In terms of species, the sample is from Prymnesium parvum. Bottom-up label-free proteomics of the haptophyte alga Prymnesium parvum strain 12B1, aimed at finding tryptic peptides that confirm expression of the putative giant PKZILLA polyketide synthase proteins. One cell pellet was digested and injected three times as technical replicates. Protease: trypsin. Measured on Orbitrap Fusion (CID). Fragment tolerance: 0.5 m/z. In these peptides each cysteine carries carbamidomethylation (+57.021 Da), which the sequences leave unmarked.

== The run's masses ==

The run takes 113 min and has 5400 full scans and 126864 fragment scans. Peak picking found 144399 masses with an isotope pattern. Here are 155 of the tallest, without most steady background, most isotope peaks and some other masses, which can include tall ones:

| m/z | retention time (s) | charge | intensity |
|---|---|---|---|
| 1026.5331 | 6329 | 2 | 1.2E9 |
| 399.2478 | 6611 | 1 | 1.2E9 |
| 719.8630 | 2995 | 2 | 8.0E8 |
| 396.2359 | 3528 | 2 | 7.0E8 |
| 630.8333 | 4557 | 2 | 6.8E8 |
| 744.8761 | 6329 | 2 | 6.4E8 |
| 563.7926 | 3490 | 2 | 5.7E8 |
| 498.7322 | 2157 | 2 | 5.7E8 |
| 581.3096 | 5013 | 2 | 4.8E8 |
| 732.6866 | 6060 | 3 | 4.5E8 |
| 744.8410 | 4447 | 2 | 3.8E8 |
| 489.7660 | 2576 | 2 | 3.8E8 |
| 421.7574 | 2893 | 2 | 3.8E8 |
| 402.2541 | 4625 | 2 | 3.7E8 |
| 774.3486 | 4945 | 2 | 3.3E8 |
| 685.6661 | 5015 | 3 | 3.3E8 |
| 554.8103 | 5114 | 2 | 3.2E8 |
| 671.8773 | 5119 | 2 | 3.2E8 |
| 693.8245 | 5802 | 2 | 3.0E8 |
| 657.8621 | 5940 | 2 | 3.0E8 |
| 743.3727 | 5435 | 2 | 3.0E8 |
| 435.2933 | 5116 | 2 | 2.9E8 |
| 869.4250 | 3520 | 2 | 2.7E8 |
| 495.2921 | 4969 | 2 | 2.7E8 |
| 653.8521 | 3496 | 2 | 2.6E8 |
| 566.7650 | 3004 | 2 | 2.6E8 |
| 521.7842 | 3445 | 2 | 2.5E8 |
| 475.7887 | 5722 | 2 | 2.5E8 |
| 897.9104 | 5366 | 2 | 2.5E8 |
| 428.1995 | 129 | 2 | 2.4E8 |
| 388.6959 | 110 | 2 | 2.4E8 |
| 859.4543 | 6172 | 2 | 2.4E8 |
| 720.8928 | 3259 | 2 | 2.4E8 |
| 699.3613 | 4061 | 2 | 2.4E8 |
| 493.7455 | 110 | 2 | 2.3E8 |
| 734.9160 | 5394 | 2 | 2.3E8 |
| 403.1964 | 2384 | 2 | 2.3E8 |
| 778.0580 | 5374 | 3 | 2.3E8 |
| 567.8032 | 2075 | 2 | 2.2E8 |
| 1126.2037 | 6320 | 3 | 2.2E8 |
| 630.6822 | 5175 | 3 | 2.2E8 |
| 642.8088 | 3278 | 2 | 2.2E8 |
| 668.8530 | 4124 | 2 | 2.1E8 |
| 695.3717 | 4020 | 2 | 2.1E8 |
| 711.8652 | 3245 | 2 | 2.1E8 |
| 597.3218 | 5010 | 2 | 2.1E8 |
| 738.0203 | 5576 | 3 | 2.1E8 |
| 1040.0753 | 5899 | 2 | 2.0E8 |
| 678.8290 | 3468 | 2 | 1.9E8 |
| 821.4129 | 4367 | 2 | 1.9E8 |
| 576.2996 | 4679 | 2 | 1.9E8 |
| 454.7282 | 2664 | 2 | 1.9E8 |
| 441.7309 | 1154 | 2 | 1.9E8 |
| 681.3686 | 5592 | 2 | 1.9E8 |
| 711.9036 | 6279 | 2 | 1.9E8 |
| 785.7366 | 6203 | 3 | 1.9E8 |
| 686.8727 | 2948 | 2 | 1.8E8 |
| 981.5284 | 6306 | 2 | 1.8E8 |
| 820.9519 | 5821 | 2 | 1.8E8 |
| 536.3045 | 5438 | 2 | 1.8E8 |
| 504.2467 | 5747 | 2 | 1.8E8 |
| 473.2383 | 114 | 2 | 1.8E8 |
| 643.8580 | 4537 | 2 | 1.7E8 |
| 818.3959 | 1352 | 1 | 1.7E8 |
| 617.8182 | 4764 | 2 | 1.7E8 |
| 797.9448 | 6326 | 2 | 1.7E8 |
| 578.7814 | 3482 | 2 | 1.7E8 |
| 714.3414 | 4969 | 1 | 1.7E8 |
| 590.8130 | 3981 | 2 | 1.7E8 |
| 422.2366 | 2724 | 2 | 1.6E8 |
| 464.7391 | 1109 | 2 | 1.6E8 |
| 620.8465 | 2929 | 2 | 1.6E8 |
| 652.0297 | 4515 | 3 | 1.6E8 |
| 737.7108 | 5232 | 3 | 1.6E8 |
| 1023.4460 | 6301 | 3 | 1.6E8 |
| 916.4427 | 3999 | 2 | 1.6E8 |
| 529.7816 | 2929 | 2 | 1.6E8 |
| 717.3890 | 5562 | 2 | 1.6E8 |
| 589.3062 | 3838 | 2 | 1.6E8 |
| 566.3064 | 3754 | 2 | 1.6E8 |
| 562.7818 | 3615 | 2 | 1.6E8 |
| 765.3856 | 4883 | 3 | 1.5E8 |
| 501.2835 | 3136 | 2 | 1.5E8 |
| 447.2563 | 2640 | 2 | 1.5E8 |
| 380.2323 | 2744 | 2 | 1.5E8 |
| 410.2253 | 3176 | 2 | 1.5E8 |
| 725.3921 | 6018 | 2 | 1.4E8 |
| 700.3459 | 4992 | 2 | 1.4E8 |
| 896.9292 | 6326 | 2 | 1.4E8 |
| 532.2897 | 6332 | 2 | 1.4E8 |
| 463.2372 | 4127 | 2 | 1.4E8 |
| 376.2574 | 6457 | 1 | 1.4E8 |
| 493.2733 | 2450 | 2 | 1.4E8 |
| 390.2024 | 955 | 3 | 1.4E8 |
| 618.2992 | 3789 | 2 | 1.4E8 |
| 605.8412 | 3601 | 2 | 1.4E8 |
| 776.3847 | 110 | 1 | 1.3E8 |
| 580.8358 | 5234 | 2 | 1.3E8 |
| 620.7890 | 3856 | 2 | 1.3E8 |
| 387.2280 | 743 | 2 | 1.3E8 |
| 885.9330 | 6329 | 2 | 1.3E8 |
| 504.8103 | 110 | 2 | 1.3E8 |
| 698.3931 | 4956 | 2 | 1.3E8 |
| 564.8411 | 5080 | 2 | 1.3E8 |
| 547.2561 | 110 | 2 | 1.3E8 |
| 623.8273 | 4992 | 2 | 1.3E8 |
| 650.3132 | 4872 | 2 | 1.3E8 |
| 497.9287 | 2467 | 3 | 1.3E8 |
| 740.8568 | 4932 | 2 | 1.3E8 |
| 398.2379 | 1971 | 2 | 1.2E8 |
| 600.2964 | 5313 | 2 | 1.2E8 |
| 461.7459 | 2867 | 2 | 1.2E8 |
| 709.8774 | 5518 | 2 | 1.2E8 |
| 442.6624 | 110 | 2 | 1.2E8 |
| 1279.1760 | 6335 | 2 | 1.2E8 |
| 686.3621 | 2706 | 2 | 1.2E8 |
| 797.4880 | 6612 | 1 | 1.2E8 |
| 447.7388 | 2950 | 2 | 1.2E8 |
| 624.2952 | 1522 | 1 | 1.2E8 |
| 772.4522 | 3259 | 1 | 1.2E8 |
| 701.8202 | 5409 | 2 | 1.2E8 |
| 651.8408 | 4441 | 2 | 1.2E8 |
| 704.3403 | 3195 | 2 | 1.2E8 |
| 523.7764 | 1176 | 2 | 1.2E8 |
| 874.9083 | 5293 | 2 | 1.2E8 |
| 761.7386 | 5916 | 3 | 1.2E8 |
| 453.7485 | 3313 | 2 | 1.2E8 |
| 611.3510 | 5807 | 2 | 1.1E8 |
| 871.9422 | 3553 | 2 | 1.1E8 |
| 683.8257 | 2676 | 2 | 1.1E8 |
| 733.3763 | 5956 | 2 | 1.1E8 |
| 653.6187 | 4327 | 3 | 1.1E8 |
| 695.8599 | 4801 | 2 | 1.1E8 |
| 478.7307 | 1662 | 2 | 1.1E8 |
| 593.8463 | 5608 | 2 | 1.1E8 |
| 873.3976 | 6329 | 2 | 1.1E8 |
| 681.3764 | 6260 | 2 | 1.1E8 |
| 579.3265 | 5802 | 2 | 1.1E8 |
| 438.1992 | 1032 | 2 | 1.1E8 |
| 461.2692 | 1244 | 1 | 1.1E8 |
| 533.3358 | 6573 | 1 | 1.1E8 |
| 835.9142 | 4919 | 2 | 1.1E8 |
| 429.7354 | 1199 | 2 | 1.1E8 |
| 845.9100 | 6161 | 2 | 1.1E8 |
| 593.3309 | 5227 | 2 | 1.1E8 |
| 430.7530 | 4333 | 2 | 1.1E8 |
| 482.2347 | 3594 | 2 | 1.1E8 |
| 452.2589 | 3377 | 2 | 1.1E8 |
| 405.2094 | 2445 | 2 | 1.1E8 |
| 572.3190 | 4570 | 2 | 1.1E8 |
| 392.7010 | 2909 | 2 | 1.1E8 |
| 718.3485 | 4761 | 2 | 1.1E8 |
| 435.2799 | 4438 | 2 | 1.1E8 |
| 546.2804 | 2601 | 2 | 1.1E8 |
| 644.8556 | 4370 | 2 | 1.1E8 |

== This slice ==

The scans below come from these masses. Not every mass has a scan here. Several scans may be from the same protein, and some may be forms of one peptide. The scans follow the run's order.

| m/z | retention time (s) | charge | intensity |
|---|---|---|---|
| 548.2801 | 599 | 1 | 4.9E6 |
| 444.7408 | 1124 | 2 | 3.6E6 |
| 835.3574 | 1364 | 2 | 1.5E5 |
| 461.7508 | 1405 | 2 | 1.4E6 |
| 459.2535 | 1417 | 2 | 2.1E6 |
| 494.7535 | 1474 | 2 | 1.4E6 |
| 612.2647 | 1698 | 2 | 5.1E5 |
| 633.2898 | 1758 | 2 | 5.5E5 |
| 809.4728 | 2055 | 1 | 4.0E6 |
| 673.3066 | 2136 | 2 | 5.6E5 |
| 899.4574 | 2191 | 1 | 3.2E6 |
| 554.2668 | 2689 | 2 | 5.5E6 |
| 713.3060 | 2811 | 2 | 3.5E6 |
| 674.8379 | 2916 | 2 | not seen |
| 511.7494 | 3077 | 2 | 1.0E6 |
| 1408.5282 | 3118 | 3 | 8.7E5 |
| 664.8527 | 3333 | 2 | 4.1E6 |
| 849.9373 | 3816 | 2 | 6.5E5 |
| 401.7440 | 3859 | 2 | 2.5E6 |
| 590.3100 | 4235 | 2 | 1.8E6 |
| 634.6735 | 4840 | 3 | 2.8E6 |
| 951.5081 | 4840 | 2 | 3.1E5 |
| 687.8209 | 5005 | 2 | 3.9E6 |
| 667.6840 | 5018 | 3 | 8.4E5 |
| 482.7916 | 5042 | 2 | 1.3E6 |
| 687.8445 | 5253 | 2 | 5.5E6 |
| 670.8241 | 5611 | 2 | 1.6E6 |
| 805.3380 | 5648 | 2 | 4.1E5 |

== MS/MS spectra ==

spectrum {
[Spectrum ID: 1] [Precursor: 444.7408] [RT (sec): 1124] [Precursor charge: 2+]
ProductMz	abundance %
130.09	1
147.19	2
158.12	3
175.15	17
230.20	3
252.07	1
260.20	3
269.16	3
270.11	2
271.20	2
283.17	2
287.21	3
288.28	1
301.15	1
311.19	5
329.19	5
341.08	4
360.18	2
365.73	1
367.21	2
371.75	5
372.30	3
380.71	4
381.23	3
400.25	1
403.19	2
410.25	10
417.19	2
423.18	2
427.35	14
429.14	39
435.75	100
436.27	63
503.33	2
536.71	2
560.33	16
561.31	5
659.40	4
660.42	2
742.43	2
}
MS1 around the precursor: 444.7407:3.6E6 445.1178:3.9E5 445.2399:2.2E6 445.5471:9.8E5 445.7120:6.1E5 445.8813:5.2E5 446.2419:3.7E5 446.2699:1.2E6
Sequence: AGTVGNEIK, probability 0.99
Assignments: prec-H2O²⁺ (435.75); y5 (560.33); b4 (329.19); y5 iso1 (561.31); b4-H2O (311.19); y7²⁺ (380.71); y6 (659.40); y2 (260.20); b3 (230.20); y6 iso1 (660.42); y1 (147.19)

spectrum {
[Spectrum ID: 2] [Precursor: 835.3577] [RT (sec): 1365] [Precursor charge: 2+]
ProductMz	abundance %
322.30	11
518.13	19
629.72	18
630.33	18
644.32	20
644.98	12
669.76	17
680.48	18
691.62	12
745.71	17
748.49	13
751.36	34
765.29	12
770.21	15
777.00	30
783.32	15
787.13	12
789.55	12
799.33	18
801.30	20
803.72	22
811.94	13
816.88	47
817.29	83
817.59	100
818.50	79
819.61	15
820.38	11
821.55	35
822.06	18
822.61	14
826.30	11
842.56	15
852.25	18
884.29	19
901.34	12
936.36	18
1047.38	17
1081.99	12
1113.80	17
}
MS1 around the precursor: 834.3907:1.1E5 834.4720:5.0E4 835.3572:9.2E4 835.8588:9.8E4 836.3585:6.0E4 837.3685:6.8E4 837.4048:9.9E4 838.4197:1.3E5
Sequence: ASETESENAASTETSR, probability 0.90
Assignments: y7 (751.36); b5 (518.13); y6 (680.48); y9 (936.36); y10-H2O (1047.38); b9-H2O (901.34); prec-H2O²⁺ (826.30)

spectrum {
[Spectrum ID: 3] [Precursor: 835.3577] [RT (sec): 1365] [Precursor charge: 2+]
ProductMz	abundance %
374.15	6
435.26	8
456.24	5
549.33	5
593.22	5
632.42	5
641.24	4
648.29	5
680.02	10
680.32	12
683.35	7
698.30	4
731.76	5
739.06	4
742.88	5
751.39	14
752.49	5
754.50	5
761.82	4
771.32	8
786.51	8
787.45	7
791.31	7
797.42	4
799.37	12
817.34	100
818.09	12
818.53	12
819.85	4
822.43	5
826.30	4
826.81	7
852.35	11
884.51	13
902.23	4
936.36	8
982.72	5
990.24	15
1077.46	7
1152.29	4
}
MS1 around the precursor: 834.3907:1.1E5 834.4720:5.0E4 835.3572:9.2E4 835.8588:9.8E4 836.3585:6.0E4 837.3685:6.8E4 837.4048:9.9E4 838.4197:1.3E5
Same precursor as scan 2 and at about the same time. Shared peaks include that scan's y6, y7 and y9.
Sequence: ASETESENAASTETSR, probability 0.99
Assignments: b10 (990.24); y7 (751.39); y6 (680.32); y9 (936.36); b11 (1077.46); y7 iso1 (752.49); y5 (593.22); y8 (822.43); prec-H2O²⁺ (826.30); y12²⁺ (641.24); b9-NH3 (902.23)

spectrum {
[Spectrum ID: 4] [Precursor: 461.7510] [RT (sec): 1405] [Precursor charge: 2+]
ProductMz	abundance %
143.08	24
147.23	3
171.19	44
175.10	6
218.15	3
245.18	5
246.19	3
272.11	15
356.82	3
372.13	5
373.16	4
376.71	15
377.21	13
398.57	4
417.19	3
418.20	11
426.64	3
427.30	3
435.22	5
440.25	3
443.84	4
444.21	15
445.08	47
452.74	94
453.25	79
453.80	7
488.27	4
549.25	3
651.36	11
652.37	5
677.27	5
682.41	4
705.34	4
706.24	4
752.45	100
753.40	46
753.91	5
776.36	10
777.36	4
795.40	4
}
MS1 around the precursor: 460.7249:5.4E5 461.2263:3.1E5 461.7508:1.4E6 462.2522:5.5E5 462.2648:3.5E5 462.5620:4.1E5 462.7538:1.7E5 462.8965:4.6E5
Sequence: AVTYNQVK, probability 0.99
Assignments: y6 (752.45); prec-H2O²⁺ (452.74); y6 iso1 (753.40); b2 (171.19); a2 (143.08); y6²⁺ (376.71); b3 (272.11); y5 (651.36); b7 (776.36); b4 (435.22); y5 iso1 (652.37); b6 (677.27); b7 iso1 (777.36); y4 (488.27); y2 (246.19); b4-H2O (417.19); b5 (549.25); y1 (147.23)

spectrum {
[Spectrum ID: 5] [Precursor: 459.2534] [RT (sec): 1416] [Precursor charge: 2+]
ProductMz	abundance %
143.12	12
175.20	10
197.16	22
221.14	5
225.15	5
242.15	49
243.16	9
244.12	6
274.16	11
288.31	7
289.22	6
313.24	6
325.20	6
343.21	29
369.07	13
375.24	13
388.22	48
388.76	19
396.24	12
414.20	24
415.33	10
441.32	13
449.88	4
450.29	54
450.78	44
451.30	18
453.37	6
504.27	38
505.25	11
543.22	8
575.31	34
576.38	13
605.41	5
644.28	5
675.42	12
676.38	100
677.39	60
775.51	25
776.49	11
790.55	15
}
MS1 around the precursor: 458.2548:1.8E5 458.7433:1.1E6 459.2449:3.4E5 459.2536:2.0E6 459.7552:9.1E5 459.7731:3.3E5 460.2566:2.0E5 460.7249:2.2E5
Sequence: AAVTAETVR, probability 0.99
Assignments: y6 (676.38); prec-H2O²⁺ (450.29); b3 (242.15); y7²⁺ (388.22); y4 (504.27); y5 (575.31); b4 (343.21); y7 (775.51); b5 (414.20); y3 (375.24); y5 iso1 (576.38); b2 (143.12); b5-H2O (396.24); y2 (274.16); y4 iso1 (505.25); y7 iso1 (776.49); y1 (175.20); b6 (543.22); y5²⁺ (288.31); b4-H2O (325.20); b7 (644.28); b3-NH3 (225.15)

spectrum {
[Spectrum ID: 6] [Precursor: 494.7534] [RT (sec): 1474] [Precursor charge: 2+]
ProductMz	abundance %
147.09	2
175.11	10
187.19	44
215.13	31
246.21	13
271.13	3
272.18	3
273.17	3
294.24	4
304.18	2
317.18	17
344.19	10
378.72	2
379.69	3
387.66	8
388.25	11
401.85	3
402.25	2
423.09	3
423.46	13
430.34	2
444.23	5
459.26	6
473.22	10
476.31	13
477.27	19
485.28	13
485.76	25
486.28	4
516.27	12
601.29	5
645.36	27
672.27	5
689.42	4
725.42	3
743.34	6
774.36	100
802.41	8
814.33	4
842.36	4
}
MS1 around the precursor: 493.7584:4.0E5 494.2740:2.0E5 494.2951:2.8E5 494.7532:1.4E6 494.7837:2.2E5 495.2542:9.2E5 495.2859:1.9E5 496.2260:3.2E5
Sequence: TLEEQAAAR, probability 0.99
Assignments: y7 (774.36); a2 (187.19); b2 (215.13); y6 (645.36); prec-H2O²⁺ (485.76); y3 (317.18); y2 (246.21); y5 (516.27); y4 (388.25); b3 (344.19); y1 (175.11); b4 (473.22); y7²⁺ (387.66); b7 (743.34); y8²⁺ (444.23); b6 (672.27); b5 (601.29); b8 (814.33); b7-H2O (725.42)

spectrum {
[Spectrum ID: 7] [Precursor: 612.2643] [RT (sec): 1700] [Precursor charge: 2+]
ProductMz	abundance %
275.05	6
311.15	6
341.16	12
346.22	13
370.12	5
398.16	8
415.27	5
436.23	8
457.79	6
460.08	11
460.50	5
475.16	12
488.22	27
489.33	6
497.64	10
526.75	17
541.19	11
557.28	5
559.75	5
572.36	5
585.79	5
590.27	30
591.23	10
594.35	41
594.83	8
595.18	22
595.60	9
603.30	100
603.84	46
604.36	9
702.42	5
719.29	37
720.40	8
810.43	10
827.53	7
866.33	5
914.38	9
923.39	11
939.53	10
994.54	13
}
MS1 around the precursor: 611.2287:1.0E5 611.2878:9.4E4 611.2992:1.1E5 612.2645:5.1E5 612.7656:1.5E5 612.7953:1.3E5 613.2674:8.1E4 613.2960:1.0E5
Sequence: QTAGFEDEGNR, probability 0.99
Assignments: prec-H2O²⁺ (603.30); y6 (719.29); y5 (590.27); b5-NH3 (488.22); y9 (994.54); y3 (346.22); b4-NH3 (341.16); y4 (475.16); y8 (923.39); y9²⁺ (497.64); y5 iso1 (591.23); y6 iso1 (720.40); b5-NH3 iso1 (489.33); y5-H2O (572.36); y6-NH3 (702.42); y7 (866.33)

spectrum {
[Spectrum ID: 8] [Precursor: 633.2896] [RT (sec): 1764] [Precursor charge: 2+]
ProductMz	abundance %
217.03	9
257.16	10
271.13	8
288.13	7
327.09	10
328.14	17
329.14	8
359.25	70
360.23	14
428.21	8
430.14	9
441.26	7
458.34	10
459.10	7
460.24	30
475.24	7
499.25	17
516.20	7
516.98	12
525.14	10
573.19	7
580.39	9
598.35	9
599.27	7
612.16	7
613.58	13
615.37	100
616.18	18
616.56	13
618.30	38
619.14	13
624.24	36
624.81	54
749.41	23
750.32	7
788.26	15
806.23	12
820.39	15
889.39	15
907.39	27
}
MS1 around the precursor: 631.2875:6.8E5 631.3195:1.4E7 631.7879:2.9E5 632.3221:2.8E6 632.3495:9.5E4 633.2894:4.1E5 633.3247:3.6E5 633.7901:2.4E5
Sequence: SEAGTAMSATPSR, probability 0.99
Assignments: y3 (359.25); y6 (618.30); prec-H2O²⁺ (624.24); y4 (460.24); b10 (907.39); y7 (749.41); b4-NH3 (328.14); b6-H2O (499.25); y8 (820.39); b10-H2O (889.39); b9-H2O (788.26); y3 iso1 (360.23); y6 iso1 (619.14); b9 (806.23); b4-H2O (327.09); b2 (217.03); b5-H2O (428.21); b3-NH3 (271.13); y11-H2O²⁺ (516.20); y7 iso1 (750.32); b3 (288.13)

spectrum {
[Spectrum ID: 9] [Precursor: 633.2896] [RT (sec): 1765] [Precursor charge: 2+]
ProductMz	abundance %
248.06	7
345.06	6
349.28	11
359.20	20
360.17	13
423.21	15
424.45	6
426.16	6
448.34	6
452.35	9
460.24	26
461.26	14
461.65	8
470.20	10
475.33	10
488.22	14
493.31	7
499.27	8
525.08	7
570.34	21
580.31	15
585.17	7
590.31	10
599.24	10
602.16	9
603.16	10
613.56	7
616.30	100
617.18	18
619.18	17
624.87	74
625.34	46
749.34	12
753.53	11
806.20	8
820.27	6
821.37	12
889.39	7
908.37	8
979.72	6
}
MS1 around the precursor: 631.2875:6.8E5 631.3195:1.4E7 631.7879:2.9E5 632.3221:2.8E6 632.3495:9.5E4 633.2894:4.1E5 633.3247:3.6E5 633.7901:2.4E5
Same precursor as scan 8 and at about the same time. Shared peaks include that scan's b9, y3, y4, y7 and y8.
Sequence: SEAGTAMSATPSR, probability 0.99
Assignments: y4 (460.24); y3 (359.20); y7 (749.34); y9-H2O²⁺ (452.35); b9 (806.20); b6-H2O (499.27); b10-H2O (889.39); y8 (820.27); b4 (345.06)

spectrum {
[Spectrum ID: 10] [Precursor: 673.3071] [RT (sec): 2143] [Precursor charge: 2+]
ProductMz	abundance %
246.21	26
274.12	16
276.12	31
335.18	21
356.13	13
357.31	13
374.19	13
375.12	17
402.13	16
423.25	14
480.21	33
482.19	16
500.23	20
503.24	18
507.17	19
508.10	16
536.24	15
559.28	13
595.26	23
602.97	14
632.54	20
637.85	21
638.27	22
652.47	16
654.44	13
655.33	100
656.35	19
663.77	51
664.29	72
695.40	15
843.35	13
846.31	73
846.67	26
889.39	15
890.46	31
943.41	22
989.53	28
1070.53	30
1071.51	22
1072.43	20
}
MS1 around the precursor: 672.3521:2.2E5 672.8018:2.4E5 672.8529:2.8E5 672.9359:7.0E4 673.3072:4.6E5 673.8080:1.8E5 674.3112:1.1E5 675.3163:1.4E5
Sequence: GVAGSQPLEGDCR, probability 0.99
Assignments: y7 (846.31); prec-H2O²⁺ (664.29); y11²⁺ (595.26); y2 (335.18); b6 (500.23); y4 (507.17); y6²⁺ (375.12); b6-H2O (482.19)

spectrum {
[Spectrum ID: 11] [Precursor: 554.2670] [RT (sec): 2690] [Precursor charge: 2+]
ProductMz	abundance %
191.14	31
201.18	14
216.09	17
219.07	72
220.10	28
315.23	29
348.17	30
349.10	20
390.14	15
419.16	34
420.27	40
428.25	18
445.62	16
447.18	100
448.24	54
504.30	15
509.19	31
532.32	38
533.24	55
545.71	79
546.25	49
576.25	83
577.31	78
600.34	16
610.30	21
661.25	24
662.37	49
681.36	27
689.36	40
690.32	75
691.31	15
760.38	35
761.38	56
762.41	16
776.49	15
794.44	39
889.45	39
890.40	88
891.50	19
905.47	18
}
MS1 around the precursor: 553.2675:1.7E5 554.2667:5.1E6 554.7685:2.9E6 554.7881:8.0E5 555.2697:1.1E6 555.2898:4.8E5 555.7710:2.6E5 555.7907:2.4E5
Sequence: FAEALEGGEGK, probability 0.99
Assignments: y5 (447.18); y6 (576.25); b2 (219.07); y7 (689.36); y9 (889.45); b5 (532.32); y8 (760.38); b4 (419.16); a2 (191.14); b3 (348.17); y3-H2O (315.23); b6 (661.25); y4 (390.14); a5 (504.30); b2-H2O (201.18)

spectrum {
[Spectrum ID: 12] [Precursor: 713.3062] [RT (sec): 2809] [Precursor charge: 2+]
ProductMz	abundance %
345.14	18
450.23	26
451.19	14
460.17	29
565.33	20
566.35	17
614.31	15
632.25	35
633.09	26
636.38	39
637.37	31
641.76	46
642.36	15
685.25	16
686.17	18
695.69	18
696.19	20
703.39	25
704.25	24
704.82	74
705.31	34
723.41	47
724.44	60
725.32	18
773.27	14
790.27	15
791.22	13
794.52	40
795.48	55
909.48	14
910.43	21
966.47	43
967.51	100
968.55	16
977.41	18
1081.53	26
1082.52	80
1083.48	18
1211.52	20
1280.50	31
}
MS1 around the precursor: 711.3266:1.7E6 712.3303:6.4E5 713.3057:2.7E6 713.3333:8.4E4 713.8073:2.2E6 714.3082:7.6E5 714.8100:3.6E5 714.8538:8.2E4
Sequence: GSAEDGDASADGFVK, probability 0.99
Assignments: y7 (723.41); y13²⁺ (641.76); y10 (966.47); y8 (794.52); y6 (636.38); b7 (632.25); b5 (460.17); y11 (1081.53); y4 (450.23); b8 (703.39); y5 (565.33); b4 (345.14); b8-H2O (685.25); b9 (790.27); b7-H2O (614.31); y9 (909.48)

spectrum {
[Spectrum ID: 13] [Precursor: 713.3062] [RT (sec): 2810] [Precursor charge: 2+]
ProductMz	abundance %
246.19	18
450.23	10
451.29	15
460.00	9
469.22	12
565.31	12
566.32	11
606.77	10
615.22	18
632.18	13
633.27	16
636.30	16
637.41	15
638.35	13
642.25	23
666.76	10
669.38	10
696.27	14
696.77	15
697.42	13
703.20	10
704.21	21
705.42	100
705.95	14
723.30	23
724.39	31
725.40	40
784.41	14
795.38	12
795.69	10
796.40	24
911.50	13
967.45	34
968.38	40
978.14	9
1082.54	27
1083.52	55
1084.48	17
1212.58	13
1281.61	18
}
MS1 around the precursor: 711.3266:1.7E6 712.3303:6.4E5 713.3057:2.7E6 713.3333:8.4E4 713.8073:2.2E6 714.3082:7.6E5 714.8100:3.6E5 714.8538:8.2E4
The same precursor as scan 12 and at about the same time. The peaks in common include scan 12's b5, b7, b8, y4, y5, y6 and y7.
Sequence: GSAEDGDASADGFVK, probability 0.99
Assignments: y7 (723.30); prec-H2O²⁺ (704.21); y13 (1281.61); y2 (246.19); y6 (636.30); b7 (632.18); y5 (565.31); b8 (703.20); y4 (450.23); b5 (460.00)

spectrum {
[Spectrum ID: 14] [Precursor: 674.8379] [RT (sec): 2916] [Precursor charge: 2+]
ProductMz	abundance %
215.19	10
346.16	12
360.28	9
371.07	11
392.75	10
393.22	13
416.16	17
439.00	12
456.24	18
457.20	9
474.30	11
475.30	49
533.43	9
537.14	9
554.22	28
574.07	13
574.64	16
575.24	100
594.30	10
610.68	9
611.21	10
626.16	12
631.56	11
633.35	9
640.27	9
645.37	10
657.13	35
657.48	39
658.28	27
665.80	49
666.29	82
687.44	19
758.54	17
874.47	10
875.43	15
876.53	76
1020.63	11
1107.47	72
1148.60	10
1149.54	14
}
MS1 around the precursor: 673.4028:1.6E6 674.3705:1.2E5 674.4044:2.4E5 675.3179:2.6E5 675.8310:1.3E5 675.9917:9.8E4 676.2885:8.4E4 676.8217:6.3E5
Sequence: LSDM[Oxidation]QALVEAQK, probability 0.99
Assignments: y10²⁺ (575.24); prec-H2O²⁺ (666.29); y4 (475.30); y6 (687.44); y7 (758.54); b5-NH3 or y5 (574.07); y3 (346.16); y10 (1148.60); b8 (874.47); b6-NH3 (645.37)

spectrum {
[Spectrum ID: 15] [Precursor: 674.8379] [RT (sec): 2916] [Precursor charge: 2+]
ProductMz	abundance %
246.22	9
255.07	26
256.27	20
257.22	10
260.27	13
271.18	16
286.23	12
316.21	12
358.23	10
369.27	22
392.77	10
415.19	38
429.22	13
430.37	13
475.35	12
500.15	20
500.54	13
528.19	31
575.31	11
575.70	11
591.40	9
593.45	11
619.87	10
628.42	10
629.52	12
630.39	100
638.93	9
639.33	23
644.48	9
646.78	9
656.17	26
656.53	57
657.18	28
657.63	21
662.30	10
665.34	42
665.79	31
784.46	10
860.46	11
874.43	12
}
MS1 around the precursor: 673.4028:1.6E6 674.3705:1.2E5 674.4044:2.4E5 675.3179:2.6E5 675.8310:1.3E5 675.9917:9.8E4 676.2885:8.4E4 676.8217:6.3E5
Sequence: LSDM[Oxidation]QALVEAQK, probability 0.90
Assignments: prec-H2O²⁺ (665.79); b3 (316.21); b8 (874.43); y4 (475.35); b6 (662.30); b5 (591.40)

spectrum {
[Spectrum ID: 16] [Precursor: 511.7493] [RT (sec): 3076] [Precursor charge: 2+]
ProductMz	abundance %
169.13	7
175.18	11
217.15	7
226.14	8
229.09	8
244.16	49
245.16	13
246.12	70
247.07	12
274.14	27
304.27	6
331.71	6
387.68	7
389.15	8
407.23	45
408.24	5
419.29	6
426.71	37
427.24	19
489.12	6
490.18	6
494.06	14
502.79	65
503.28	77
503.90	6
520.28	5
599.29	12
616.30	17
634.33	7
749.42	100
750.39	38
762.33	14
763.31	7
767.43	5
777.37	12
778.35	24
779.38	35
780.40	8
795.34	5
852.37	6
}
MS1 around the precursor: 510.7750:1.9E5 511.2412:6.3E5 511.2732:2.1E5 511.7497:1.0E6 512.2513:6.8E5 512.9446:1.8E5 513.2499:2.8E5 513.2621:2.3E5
Sequence: CIDNIYPK, probability 0.99
Assignments: y6 (749.42); a2 (246.12); prec-H2O²⁺ (502.79); y2 (244.16); y3 (407.23); y6 iso1 (750.39); b6 (779.38); b2 (274.14); b5 (616.30); b6-NH3 (762.33); b5-NH3 (599.29); b6 iso1 (780.40); b3 (389.15); y2-H2O (226.14); b6-NH3 iso1 (763.31); y5 (634.33); y3 iso1 (408.24); y4 (520.28)

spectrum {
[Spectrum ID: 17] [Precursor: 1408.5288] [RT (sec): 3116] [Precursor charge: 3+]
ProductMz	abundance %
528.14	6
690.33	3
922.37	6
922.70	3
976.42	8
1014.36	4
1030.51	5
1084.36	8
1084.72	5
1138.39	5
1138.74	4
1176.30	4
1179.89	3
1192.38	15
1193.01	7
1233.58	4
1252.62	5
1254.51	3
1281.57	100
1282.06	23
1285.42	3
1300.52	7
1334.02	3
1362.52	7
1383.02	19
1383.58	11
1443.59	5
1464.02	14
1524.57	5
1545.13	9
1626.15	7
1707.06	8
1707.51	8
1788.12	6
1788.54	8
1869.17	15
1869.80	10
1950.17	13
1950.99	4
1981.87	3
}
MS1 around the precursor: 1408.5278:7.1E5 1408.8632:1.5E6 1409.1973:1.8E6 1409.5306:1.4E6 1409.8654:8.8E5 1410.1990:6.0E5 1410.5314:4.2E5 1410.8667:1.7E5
Sequence: unidentified

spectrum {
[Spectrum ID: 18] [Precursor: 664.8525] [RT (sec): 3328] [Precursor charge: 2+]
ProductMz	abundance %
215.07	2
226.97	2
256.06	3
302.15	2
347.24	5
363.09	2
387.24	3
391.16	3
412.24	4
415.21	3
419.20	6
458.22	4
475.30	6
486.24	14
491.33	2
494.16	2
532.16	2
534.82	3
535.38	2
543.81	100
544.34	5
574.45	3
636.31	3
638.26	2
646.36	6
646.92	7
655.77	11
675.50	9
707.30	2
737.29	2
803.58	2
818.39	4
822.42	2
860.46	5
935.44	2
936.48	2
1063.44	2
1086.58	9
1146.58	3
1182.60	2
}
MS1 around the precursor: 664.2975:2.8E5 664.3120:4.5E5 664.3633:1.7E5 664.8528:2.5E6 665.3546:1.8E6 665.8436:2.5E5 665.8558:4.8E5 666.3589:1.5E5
Sequence: ELPEGQTVQSLK, probability 0.99
Assignments: y10²⁺ (543.81); y9-H2O²⁺ (486.24); prec-H2O²⁺ (655.77); y10 (1086.58); y6 (675.50); y4 (475.30); y3 (347.24); y8 (860.46); y4-NH3 (458.22); y10-H2O²⁺ (534.82); b6-H2O (636.31); y5 (574.45); a2 (215.07)

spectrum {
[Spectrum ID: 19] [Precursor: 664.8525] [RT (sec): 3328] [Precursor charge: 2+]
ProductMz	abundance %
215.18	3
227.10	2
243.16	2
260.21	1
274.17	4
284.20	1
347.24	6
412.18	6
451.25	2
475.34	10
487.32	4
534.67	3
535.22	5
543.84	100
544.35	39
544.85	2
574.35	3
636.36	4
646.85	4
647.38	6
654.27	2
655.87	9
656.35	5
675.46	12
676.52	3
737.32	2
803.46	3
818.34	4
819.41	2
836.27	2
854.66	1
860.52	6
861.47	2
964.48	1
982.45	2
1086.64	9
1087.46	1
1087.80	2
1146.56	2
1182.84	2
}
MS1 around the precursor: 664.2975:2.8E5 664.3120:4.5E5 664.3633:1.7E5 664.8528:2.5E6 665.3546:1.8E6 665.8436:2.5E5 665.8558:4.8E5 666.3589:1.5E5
Same precursor as scan 18 and at about the same time. The peaks in common include scan 18's y3, y4, y5, y6, y8, y10 and y10²⁺.
Sequence: ELPEGQTVQSLK, probability 0.99
Assignments: y10²⁺ (543.84); y6 (675.46); y4 (475.34); y10 (1086.64); prec-H2O²⁺ (655.87); y8 (860.52); y3 (347.24); b6-H2O (636.36); a2 (215.18); y7 (803.46); y6 iso1 (676.52); y5 (574.35); b9 (982.45); b7-H2O (737.32); y8 iso1 (861.47); b4-H2O (451.25); b6 (654.27); y2 (260.21); b9-H2O (964.48); y10 iso1 (1087.46)

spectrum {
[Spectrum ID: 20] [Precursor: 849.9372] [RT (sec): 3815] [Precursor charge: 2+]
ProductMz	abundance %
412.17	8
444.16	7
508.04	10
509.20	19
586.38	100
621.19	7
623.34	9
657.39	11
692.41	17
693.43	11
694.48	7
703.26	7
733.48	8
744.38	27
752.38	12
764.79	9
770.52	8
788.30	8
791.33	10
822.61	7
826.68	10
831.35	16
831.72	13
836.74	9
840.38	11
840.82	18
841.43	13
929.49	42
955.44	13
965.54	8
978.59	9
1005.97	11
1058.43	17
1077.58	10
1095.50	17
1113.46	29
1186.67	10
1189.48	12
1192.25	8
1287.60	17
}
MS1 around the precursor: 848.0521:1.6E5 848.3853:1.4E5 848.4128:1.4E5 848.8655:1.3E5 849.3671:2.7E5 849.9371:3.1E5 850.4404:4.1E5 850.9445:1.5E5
Sequence: LGLGATQEGQSAPSLNR, probability 0.99
Assignments: y5 (586.38); y9 (929.49); b12 (1113.46); y7 (744.38); prec-H2O²⁺ (840.82); y10 (1058.43); y12 (1287.60); b12-H2O (1095.50); b10 (955.44); b8-H2O (752.38); y6 (657.39); y11 (1186.67); b7-H2O (623.34); y15²⁺ (764.79); b8 (770.52); b5 (412.17)

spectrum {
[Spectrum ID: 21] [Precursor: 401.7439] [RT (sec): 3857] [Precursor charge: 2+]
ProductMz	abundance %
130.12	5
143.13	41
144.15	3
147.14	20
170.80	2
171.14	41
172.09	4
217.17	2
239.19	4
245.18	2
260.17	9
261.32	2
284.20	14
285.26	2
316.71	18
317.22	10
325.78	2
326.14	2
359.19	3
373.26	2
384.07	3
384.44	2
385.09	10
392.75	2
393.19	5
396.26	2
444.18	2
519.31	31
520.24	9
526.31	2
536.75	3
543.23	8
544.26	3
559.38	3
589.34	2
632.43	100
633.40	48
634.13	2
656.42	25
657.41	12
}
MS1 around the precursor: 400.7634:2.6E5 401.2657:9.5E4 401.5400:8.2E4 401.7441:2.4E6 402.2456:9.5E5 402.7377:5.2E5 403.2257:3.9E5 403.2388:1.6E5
Sequence: GLICVIK, probability 0.99
Assignments: y5 (632.43); y5 iso1 (633.40); a2 (143.13); b2 (171.14); y4 (519.31); b6 (656.42); y1 (147.14); y5²⁺ (316.71); b3 (284.20); b6 iso1 (657.41); y4 iso1 (520.24); y2 (260.17); b5 (543.23); y1-NH3 (130.12); b5 iso1 (544.26); y3 (359.19); prec-H2O²⁺ (392.75); y6²⁺ (373.26); b4 (444.18)

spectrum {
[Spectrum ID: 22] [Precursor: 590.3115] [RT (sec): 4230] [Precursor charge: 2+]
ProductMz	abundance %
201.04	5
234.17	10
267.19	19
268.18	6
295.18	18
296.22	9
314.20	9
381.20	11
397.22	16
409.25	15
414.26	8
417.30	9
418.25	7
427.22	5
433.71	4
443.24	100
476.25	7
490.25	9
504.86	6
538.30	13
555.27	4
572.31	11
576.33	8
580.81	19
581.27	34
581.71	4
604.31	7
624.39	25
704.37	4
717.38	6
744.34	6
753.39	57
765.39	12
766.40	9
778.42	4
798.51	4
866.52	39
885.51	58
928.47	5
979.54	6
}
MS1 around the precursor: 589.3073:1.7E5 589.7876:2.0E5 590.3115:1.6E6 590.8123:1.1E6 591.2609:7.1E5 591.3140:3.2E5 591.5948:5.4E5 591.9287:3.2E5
Sequence: EAIIENIYSK, probability 0.90
Assignments: y6 (753.39); y7 (866.52); prec-H2O²⁺ (581.27); y5 (624.39); y3 (397.22); b4-H2O (409.25); b5-H2O (538.30); b7-H2O (765.39); y2 (234.17); y8²⁺ (490.25); b3 (314.20); y8 (979.54); b8-H2O (928.47); b4 (427.22); b2 (201.04); y7²⁺ (433.71)

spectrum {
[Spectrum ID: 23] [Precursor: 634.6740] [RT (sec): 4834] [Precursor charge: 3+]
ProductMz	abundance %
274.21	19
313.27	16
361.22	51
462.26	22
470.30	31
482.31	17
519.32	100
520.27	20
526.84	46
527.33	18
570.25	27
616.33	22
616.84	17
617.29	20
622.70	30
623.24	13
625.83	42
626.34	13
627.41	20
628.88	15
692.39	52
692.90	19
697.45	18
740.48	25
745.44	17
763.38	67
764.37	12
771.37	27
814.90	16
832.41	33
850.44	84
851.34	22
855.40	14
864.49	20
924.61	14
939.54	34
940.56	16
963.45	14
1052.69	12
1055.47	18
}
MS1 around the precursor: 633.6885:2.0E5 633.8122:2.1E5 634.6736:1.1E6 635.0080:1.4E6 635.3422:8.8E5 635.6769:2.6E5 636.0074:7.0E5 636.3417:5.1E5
Sequence: ALKPSTVLELSEDGTSVR, probability 0.99
Assignments: y5 (519.32); y8 (850.44); y7 (763.38); b13²⁺ (692.39); y3 (361.22); b10²⁺ (526.84); b12-H2O²⁺ (625.83); b9 (939.54); y8-H2O (832.41); b9²⁺ (470.30); b15²⁺ (771.37); y6-H2O (616.33); y8 iso1 (851.34); y4 (462.26); y5 iso1 (520.27); b17²⁺ (864.49); y2 (274.21); b7 (697.45); y7-H2O (745.44); y9²⁺ (482.31); b9 iso1 (940.56); b3 (313.27); b16²⁺ (814.90); prec-H2O³⁺ (628.88); y9 (963.45); y7 iso1 (764.37); b10 (1052.69)

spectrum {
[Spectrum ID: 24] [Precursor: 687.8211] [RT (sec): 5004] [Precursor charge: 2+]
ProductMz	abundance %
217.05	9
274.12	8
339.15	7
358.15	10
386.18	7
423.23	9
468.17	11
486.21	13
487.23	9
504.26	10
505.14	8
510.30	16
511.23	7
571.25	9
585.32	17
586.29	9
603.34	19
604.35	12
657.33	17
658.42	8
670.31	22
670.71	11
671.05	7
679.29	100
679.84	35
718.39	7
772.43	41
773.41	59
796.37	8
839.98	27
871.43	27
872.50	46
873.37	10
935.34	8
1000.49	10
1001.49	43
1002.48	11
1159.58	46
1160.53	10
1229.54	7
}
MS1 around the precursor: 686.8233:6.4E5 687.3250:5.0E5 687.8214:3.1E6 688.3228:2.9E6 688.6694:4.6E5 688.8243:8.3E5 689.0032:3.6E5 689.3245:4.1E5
Sequence: TDGTEVDFSYLK, probability 0.99
Assignments: prec-H2O²⁺ (679.29); y6 (772.43); y7 (871.43); b6 (603.34); y5 (657.33); b6-H2O (585.32); y4 (510.30); b5-H2O (486.21); b5 (504.26); b4-NH3 (358.15); y8 (1000.49); b2 (217.05); y3 (423.23); y5 iso1 (658.42); b3 (274.12); b7 (718.39)

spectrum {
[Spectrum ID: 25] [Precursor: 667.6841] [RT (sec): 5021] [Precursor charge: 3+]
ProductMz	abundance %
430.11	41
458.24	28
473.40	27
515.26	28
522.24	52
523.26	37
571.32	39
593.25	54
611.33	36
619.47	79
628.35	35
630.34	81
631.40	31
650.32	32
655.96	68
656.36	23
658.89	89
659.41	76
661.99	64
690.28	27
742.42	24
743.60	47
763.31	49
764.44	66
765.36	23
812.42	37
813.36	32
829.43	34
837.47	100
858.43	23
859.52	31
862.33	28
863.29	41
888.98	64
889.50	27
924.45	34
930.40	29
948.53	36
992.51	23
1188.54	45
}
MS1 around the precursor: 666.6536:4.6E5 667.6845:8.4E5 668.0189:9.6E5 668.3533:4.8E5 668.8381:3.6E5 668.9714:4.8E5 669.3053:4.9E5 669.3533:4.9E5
Sequence: AGTVGNEIKSDADLDAAILK, probability 0.90
Assignments: y6 or y12²⁺ (630.34); prec-H2O³⁺ (661.99); y7 (743.60); b18-H2O²⁺ (862.33); y5 (515.26); b8 (742.42); y8 (858.43)

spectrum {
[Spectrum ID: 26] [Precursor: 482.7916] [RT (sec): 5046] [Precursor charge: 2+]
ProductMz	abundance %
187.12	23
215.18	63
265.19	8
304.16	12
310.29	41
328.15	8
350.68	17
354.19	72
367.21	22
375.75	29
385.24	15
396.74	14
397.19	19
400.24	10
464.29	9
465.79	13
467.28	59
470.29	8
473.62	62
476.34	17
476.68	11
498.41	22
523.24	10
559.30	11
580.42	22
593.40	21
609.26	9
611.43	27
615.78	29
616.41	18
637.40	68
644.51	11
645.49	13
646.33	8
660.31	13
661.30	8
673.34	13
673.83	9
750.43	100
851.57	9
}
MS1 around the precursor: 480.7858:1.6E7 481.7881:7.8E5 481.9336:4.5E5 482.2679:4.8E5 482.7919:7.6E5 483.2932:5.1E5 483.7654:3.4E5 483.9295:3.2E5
Sequence: ITIGLIPTH, probability 0.99
Assignments: y7 (750.43); y3 (354.19); y6 (637.40); b2 (215.18); prec-H2O²⁺ (473.62); y4 (467.28); b3-H2O or y6-H2O²⁺ (310.29); y7²⁺ (375.75); b6 (611.43); a2 (187.12); b5 (498.41); y5 (580.42); b4-H2O (367.21); b6-H2O (593.40); b4 (385.24); y8 (851.57); a5 (470.29); b3 (328.15)

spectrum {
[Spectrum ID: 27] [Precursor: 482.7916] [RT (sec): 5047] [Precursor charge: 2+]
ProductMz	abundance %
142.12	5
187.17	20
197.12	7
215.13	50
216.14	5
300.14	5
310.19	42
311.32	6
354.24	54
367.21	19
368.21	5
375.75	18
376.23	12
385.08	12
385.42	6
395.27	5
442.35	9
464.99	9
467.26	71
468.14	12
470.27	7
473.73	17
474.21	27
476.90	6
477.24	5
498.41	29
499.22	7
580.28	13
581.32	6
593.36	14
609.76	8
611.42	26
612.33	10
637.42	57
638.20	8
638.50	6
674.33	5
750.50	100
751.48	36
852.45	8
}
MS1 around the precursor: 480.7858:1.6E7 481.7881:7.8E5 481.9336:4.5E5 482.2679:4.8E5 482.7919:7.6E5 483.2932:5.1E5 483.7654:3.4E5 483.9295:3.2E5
The same precursor as scan 26 and at about the same time. Shared peaks include that scan's b5, b6, y3, y4, y5, y6, y7 and y7²⁺.
Sequence: ITIGLIPTH, probability 0.99
Assignments: y7 (750.50); y4 (467.26); y6 (637.42); y3 (354.24); b2 (215.13); b3-H2O (310.19); y7 iso1 (751.48); b5 (498.41); b6 (611.42); a2 (187.17); b4-H2O (367.21); y7²⁺ (375.75); prec-H2O²⁺ (473.73); b6-H2O (593.36); y5 (580.28); b4 (385.08); y4 iso1 (468.14); b6 iso1 (612.33); b5 iso1 (499.22); b2-H2O (197.12); a5 (470.27); y5 iso1 (581.32); b4-H2O iso1 (368.21); a3 (300.14)

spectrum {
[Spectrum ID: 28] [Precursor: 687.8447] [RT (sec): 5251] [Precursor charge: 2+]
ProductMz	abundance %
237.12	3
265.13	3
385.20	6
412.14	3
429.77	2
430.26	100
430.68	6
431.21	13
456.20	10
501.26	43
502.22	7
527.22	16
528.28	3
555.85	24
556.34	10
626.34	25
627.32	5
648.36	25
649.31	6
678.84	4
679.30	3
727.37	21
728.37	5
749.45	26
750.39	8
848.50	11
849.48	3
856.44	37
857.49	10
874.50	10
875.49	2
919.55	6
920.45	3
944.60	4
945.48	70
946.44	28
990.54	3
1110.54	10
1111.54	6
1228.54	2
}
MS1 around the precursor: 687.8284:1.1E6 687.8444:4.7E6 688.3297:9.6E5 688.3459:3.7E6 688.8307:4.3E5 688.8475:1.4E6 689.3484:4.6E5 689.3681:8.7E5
Sequence: [Acetyl]-AAEAAAVTFAPGEK, probability 0.99
Assignments: y4 (430.26); b10 (945.48); y5 (501.26); b9-H2O (856.44); b10 iso1 (946.44); y7 (749.45); y6 (648.36); b7 (626.34); b8 (727.37); b6 (527.22); y8 (848.50); b9-H2O iso1 (857.49); b9 (874.50); b5 (456.20); y7 iso1 (750.39); y5 iso1 (502.22); b4 (385.20); y9 (919.55); y6 iso1 (649.31); b7 iso1 (627.32); b8 iso1 (728.37); prec-H2O²⁺ (678.84); y9 iso1 (920.45); b6 iso1 (528.28); y8 iso1 (849.48); y10 (990.54); b13 (1228.54); b9 iso1 (875.49)

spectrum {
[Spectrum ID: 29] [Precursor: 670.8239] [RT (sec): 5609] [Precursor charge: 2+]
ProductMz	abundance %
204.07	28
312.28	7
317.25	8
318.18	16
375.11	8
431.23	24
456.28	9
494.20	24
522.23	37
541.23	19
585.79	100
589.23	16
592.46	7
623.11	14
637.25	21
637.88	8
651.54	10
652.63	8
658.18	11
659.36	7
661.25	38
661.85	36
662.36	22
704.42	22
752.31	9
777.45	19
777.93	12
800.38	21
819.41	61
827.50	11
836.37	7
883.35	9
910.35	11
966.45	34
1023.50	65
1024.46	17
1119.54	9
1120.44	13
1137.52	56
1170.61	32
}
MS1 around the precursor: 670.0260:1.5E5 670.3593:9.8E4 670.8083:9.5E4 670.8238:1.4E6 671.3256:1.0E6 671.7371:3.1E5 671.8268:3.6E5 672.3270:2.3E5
Sequence: GIFGFDDSANIGK, probability 0.99
Assignments: y11²⁺ (585.79); y10 (1023.50); y8 (819.41); b11 (1137.52); b5 (522.23); prec-H2O²⁺ (661.85); y9 (966.45); y11 (1170.61); y2 (204.07); y4 (431.23); a5 (494.20); y7 (704.42); b6 (637.25); b10 (1024.46); y6 (589.23); b3 (318.18); b11-NH3 (1120.44); b9 (910.35); b7 (752.31); b11-H2O (1119.54); y3 (317.25); b4 (375.11)

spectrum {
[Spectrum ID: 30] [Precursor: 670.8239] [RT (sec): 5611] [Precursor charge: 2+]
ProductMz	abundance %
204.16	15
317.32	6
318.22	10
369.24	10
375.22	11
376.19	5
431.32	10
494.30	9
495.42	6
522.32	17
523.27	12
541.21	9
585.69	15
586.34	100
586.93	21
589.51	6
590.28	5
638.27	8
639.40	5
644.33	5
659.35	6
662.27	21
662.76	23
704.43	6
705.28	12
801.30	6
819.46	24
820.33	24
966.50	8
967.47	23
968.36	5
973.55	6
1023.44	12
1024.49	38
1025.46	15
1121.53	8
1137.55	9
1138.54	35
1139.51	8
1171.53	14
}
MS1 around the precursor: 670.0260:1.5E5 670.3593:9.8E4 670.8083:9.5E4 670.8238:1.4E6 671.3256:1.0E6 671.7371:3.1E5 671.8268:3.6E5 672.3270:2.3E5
The same precursor as scan 29 and at about the same time. The peaks in common include scan 29's y3, y4, y6, y7, y8, y9, y10 and y11²⁺.
Sequence: GIFGFDDSANIGK, probability 0.99
Assignments: b10 (1024.49); y8 (819.46); b5 (522.32); y11²⁺ (585.69); b10 iso1 (1025.46); y2 (204.16); y10 (1023.44); b4 (375.22); b3 (318.22); y4 (431.32); a5 (494.30); b11 (1137.55); y9 (966.50); y3 (317.32); y6 (589.51); y8-H2O (801.30); y7 (704.43)

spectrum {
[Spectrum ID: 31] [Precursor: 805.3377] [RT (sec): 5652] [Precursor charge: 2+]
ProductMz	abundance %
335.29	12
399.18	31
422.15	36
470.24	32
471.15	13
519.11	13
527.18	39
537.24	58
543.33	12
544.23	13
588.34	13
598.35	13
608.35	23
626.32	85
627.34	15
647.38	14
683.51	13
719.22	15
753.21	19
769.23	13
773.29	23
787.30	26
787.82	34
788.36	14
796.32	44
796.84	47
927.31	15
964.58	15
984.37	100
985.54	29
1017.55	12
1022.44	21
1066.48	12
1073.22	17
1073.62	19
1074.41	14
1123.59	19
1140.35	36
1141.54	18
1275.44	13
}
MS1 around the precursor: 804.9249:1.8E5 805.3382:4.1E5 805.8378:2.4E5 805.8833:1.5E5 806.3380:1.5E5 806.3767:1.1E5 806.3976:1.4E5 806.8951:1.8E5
Sequence: no reliable match

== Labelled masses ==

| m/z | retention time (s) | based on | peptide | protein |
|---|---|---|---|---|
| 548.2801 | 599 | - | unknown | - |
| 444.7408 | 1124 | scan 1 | AGTVGNEIK | HTH La-type RNA-binding domain-containing protein (A0AB34K7Y3) |
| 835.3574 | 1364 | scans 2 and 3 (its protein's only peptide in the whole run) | ASETESENAASTETSR | Ribonuclease (A0AB34K489) (rests on one peptide) |
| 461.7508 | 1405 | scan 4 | AVTYNQVK | Tryptophan--tRNA ligase, cytoplasmic (A0AB34KAF0) |
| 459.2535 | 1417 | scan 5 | AAVTAETVR | Tryptophan--tRNA ligase, cytoplasmic (A0AB34KAF0) |
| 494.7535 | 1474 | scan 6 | TLEEQAAAR | Cell division cycle 5-like protein (A0AB34K070) |
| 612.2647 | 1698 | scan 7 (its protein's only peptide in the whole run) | QTAGFEDEGNR | Uncharacterized protein (A0AB34JIB0) (rests on one peptide) |
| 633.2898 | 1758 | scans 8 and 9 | SEAGTAMSATPSR | Cell division cycle 5-like protein (A0AB34K070) |
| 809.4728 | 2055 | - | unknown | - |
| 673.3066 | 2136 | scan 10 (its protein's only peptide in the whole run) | GVAGSQPLEGDCR | Beta-galactosidase (A0AB34JTP6) (rests on one peptide) |
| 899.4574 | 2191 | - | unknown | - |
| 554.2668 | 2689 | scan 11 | FAEALEGGEGK | HTH La-type RNA-binding domain-containing protein (A0AB34K7Y3) |
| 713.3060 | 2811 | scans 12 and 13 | GSAEDGDASADGFVK | HTH La-type RNA-binding domain-containing protein (A0AB34K7Y3) |
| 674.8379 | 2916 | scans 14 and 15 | LSDM[Oxidation]QALVEAQK | Cell division cycle 5-like protein (A0AB34K070) |
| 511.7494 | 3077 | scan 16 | CIDNIYPK | HTH La-type RNA-binding domain-containing protein (A0AB34K7Y3) |
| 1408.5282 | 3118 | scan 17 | unknown | - |
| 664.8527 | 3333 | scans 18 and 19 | ELPEGQTVQSLK | HTH La-type RNA-binding domain-containing protein (A0AB34K7Y3) |
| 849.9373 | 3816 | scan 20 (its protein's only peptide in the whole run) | LGLGATQEGQSAPSLNR | Uncharacterized protein (A0AB34JLZ6) (rests on one peptide) |
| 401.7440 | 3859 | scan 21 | GLICVIK | HTH La-type RNA-binding domain-containing protein (A0AB34K7Y3) |
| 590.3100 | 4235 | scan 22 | EAIIENIYSK | - |
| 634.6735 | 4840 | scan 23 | ALKPSTVLELSEDGTSVR | HTH La-type RNA-binding domain-containing protein (A0AB34K7Y3) |
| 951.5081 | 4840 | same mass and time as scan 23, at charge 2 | ALKPSTVLELSEDGTSVR | HTH La-type RNA-binding domain-containing protein (A0AB34K7Y3) |
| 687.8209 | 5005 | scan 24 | TDGTEVDFSYLK | HTH La-type RNA-binding domain-containing protein (A0AB34K7Y3) |
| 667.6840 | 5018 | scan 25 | AGTVGNEIKSDADLDAAILK | HTH La-type RNA-binding domain-containing protein (A0AB34K7Y3) |
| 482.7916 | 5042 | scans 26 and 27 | ITIGLIPTH | Uncharacterized protein (A0AB34JY92) |
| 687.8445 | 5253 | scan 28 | [Acetyl]-AAEAAAVTFAPGEK | HTH La-type RNA-binding domain-containing protein (A0AB34K7Y3) |
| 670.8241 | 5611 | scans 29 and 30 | GIFGFDDSANIGK | Tryptophan--tRNA ligase, cytoplasmic (A0AB34KAF0) |
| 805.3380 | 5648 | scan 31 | unknown | - |

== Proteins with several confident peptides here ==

- Scans 1, 11, 12, 13, 16, 18, 19, 21, 23, 24, 25 and 28: 10 peptides of HTH La-type RNA-binding domain-containing protein (AB1Y20_000339, A0AB34K7Y3). These scans cover residues 2-35, 90-107, 195-214, 241-274 and 277-287 of its 375 residues.
- Scans 4, 5, 29 and 30: 3 peptides of Tryptophan--tRNA ligase, cytoplasmic (AB1Y20_001020, A0AB34KAF0). These scans cover residues 238-258 and 436-444 of its 454 residues.
- Scans 6, 8, 9, 14 and 15: 3 peptides of Cell division cycle 5-like protein (AB1Y20_020707, A0AB34K070). These scans cover residues 441-453, 748-759 and 778-786 of its 788 residues.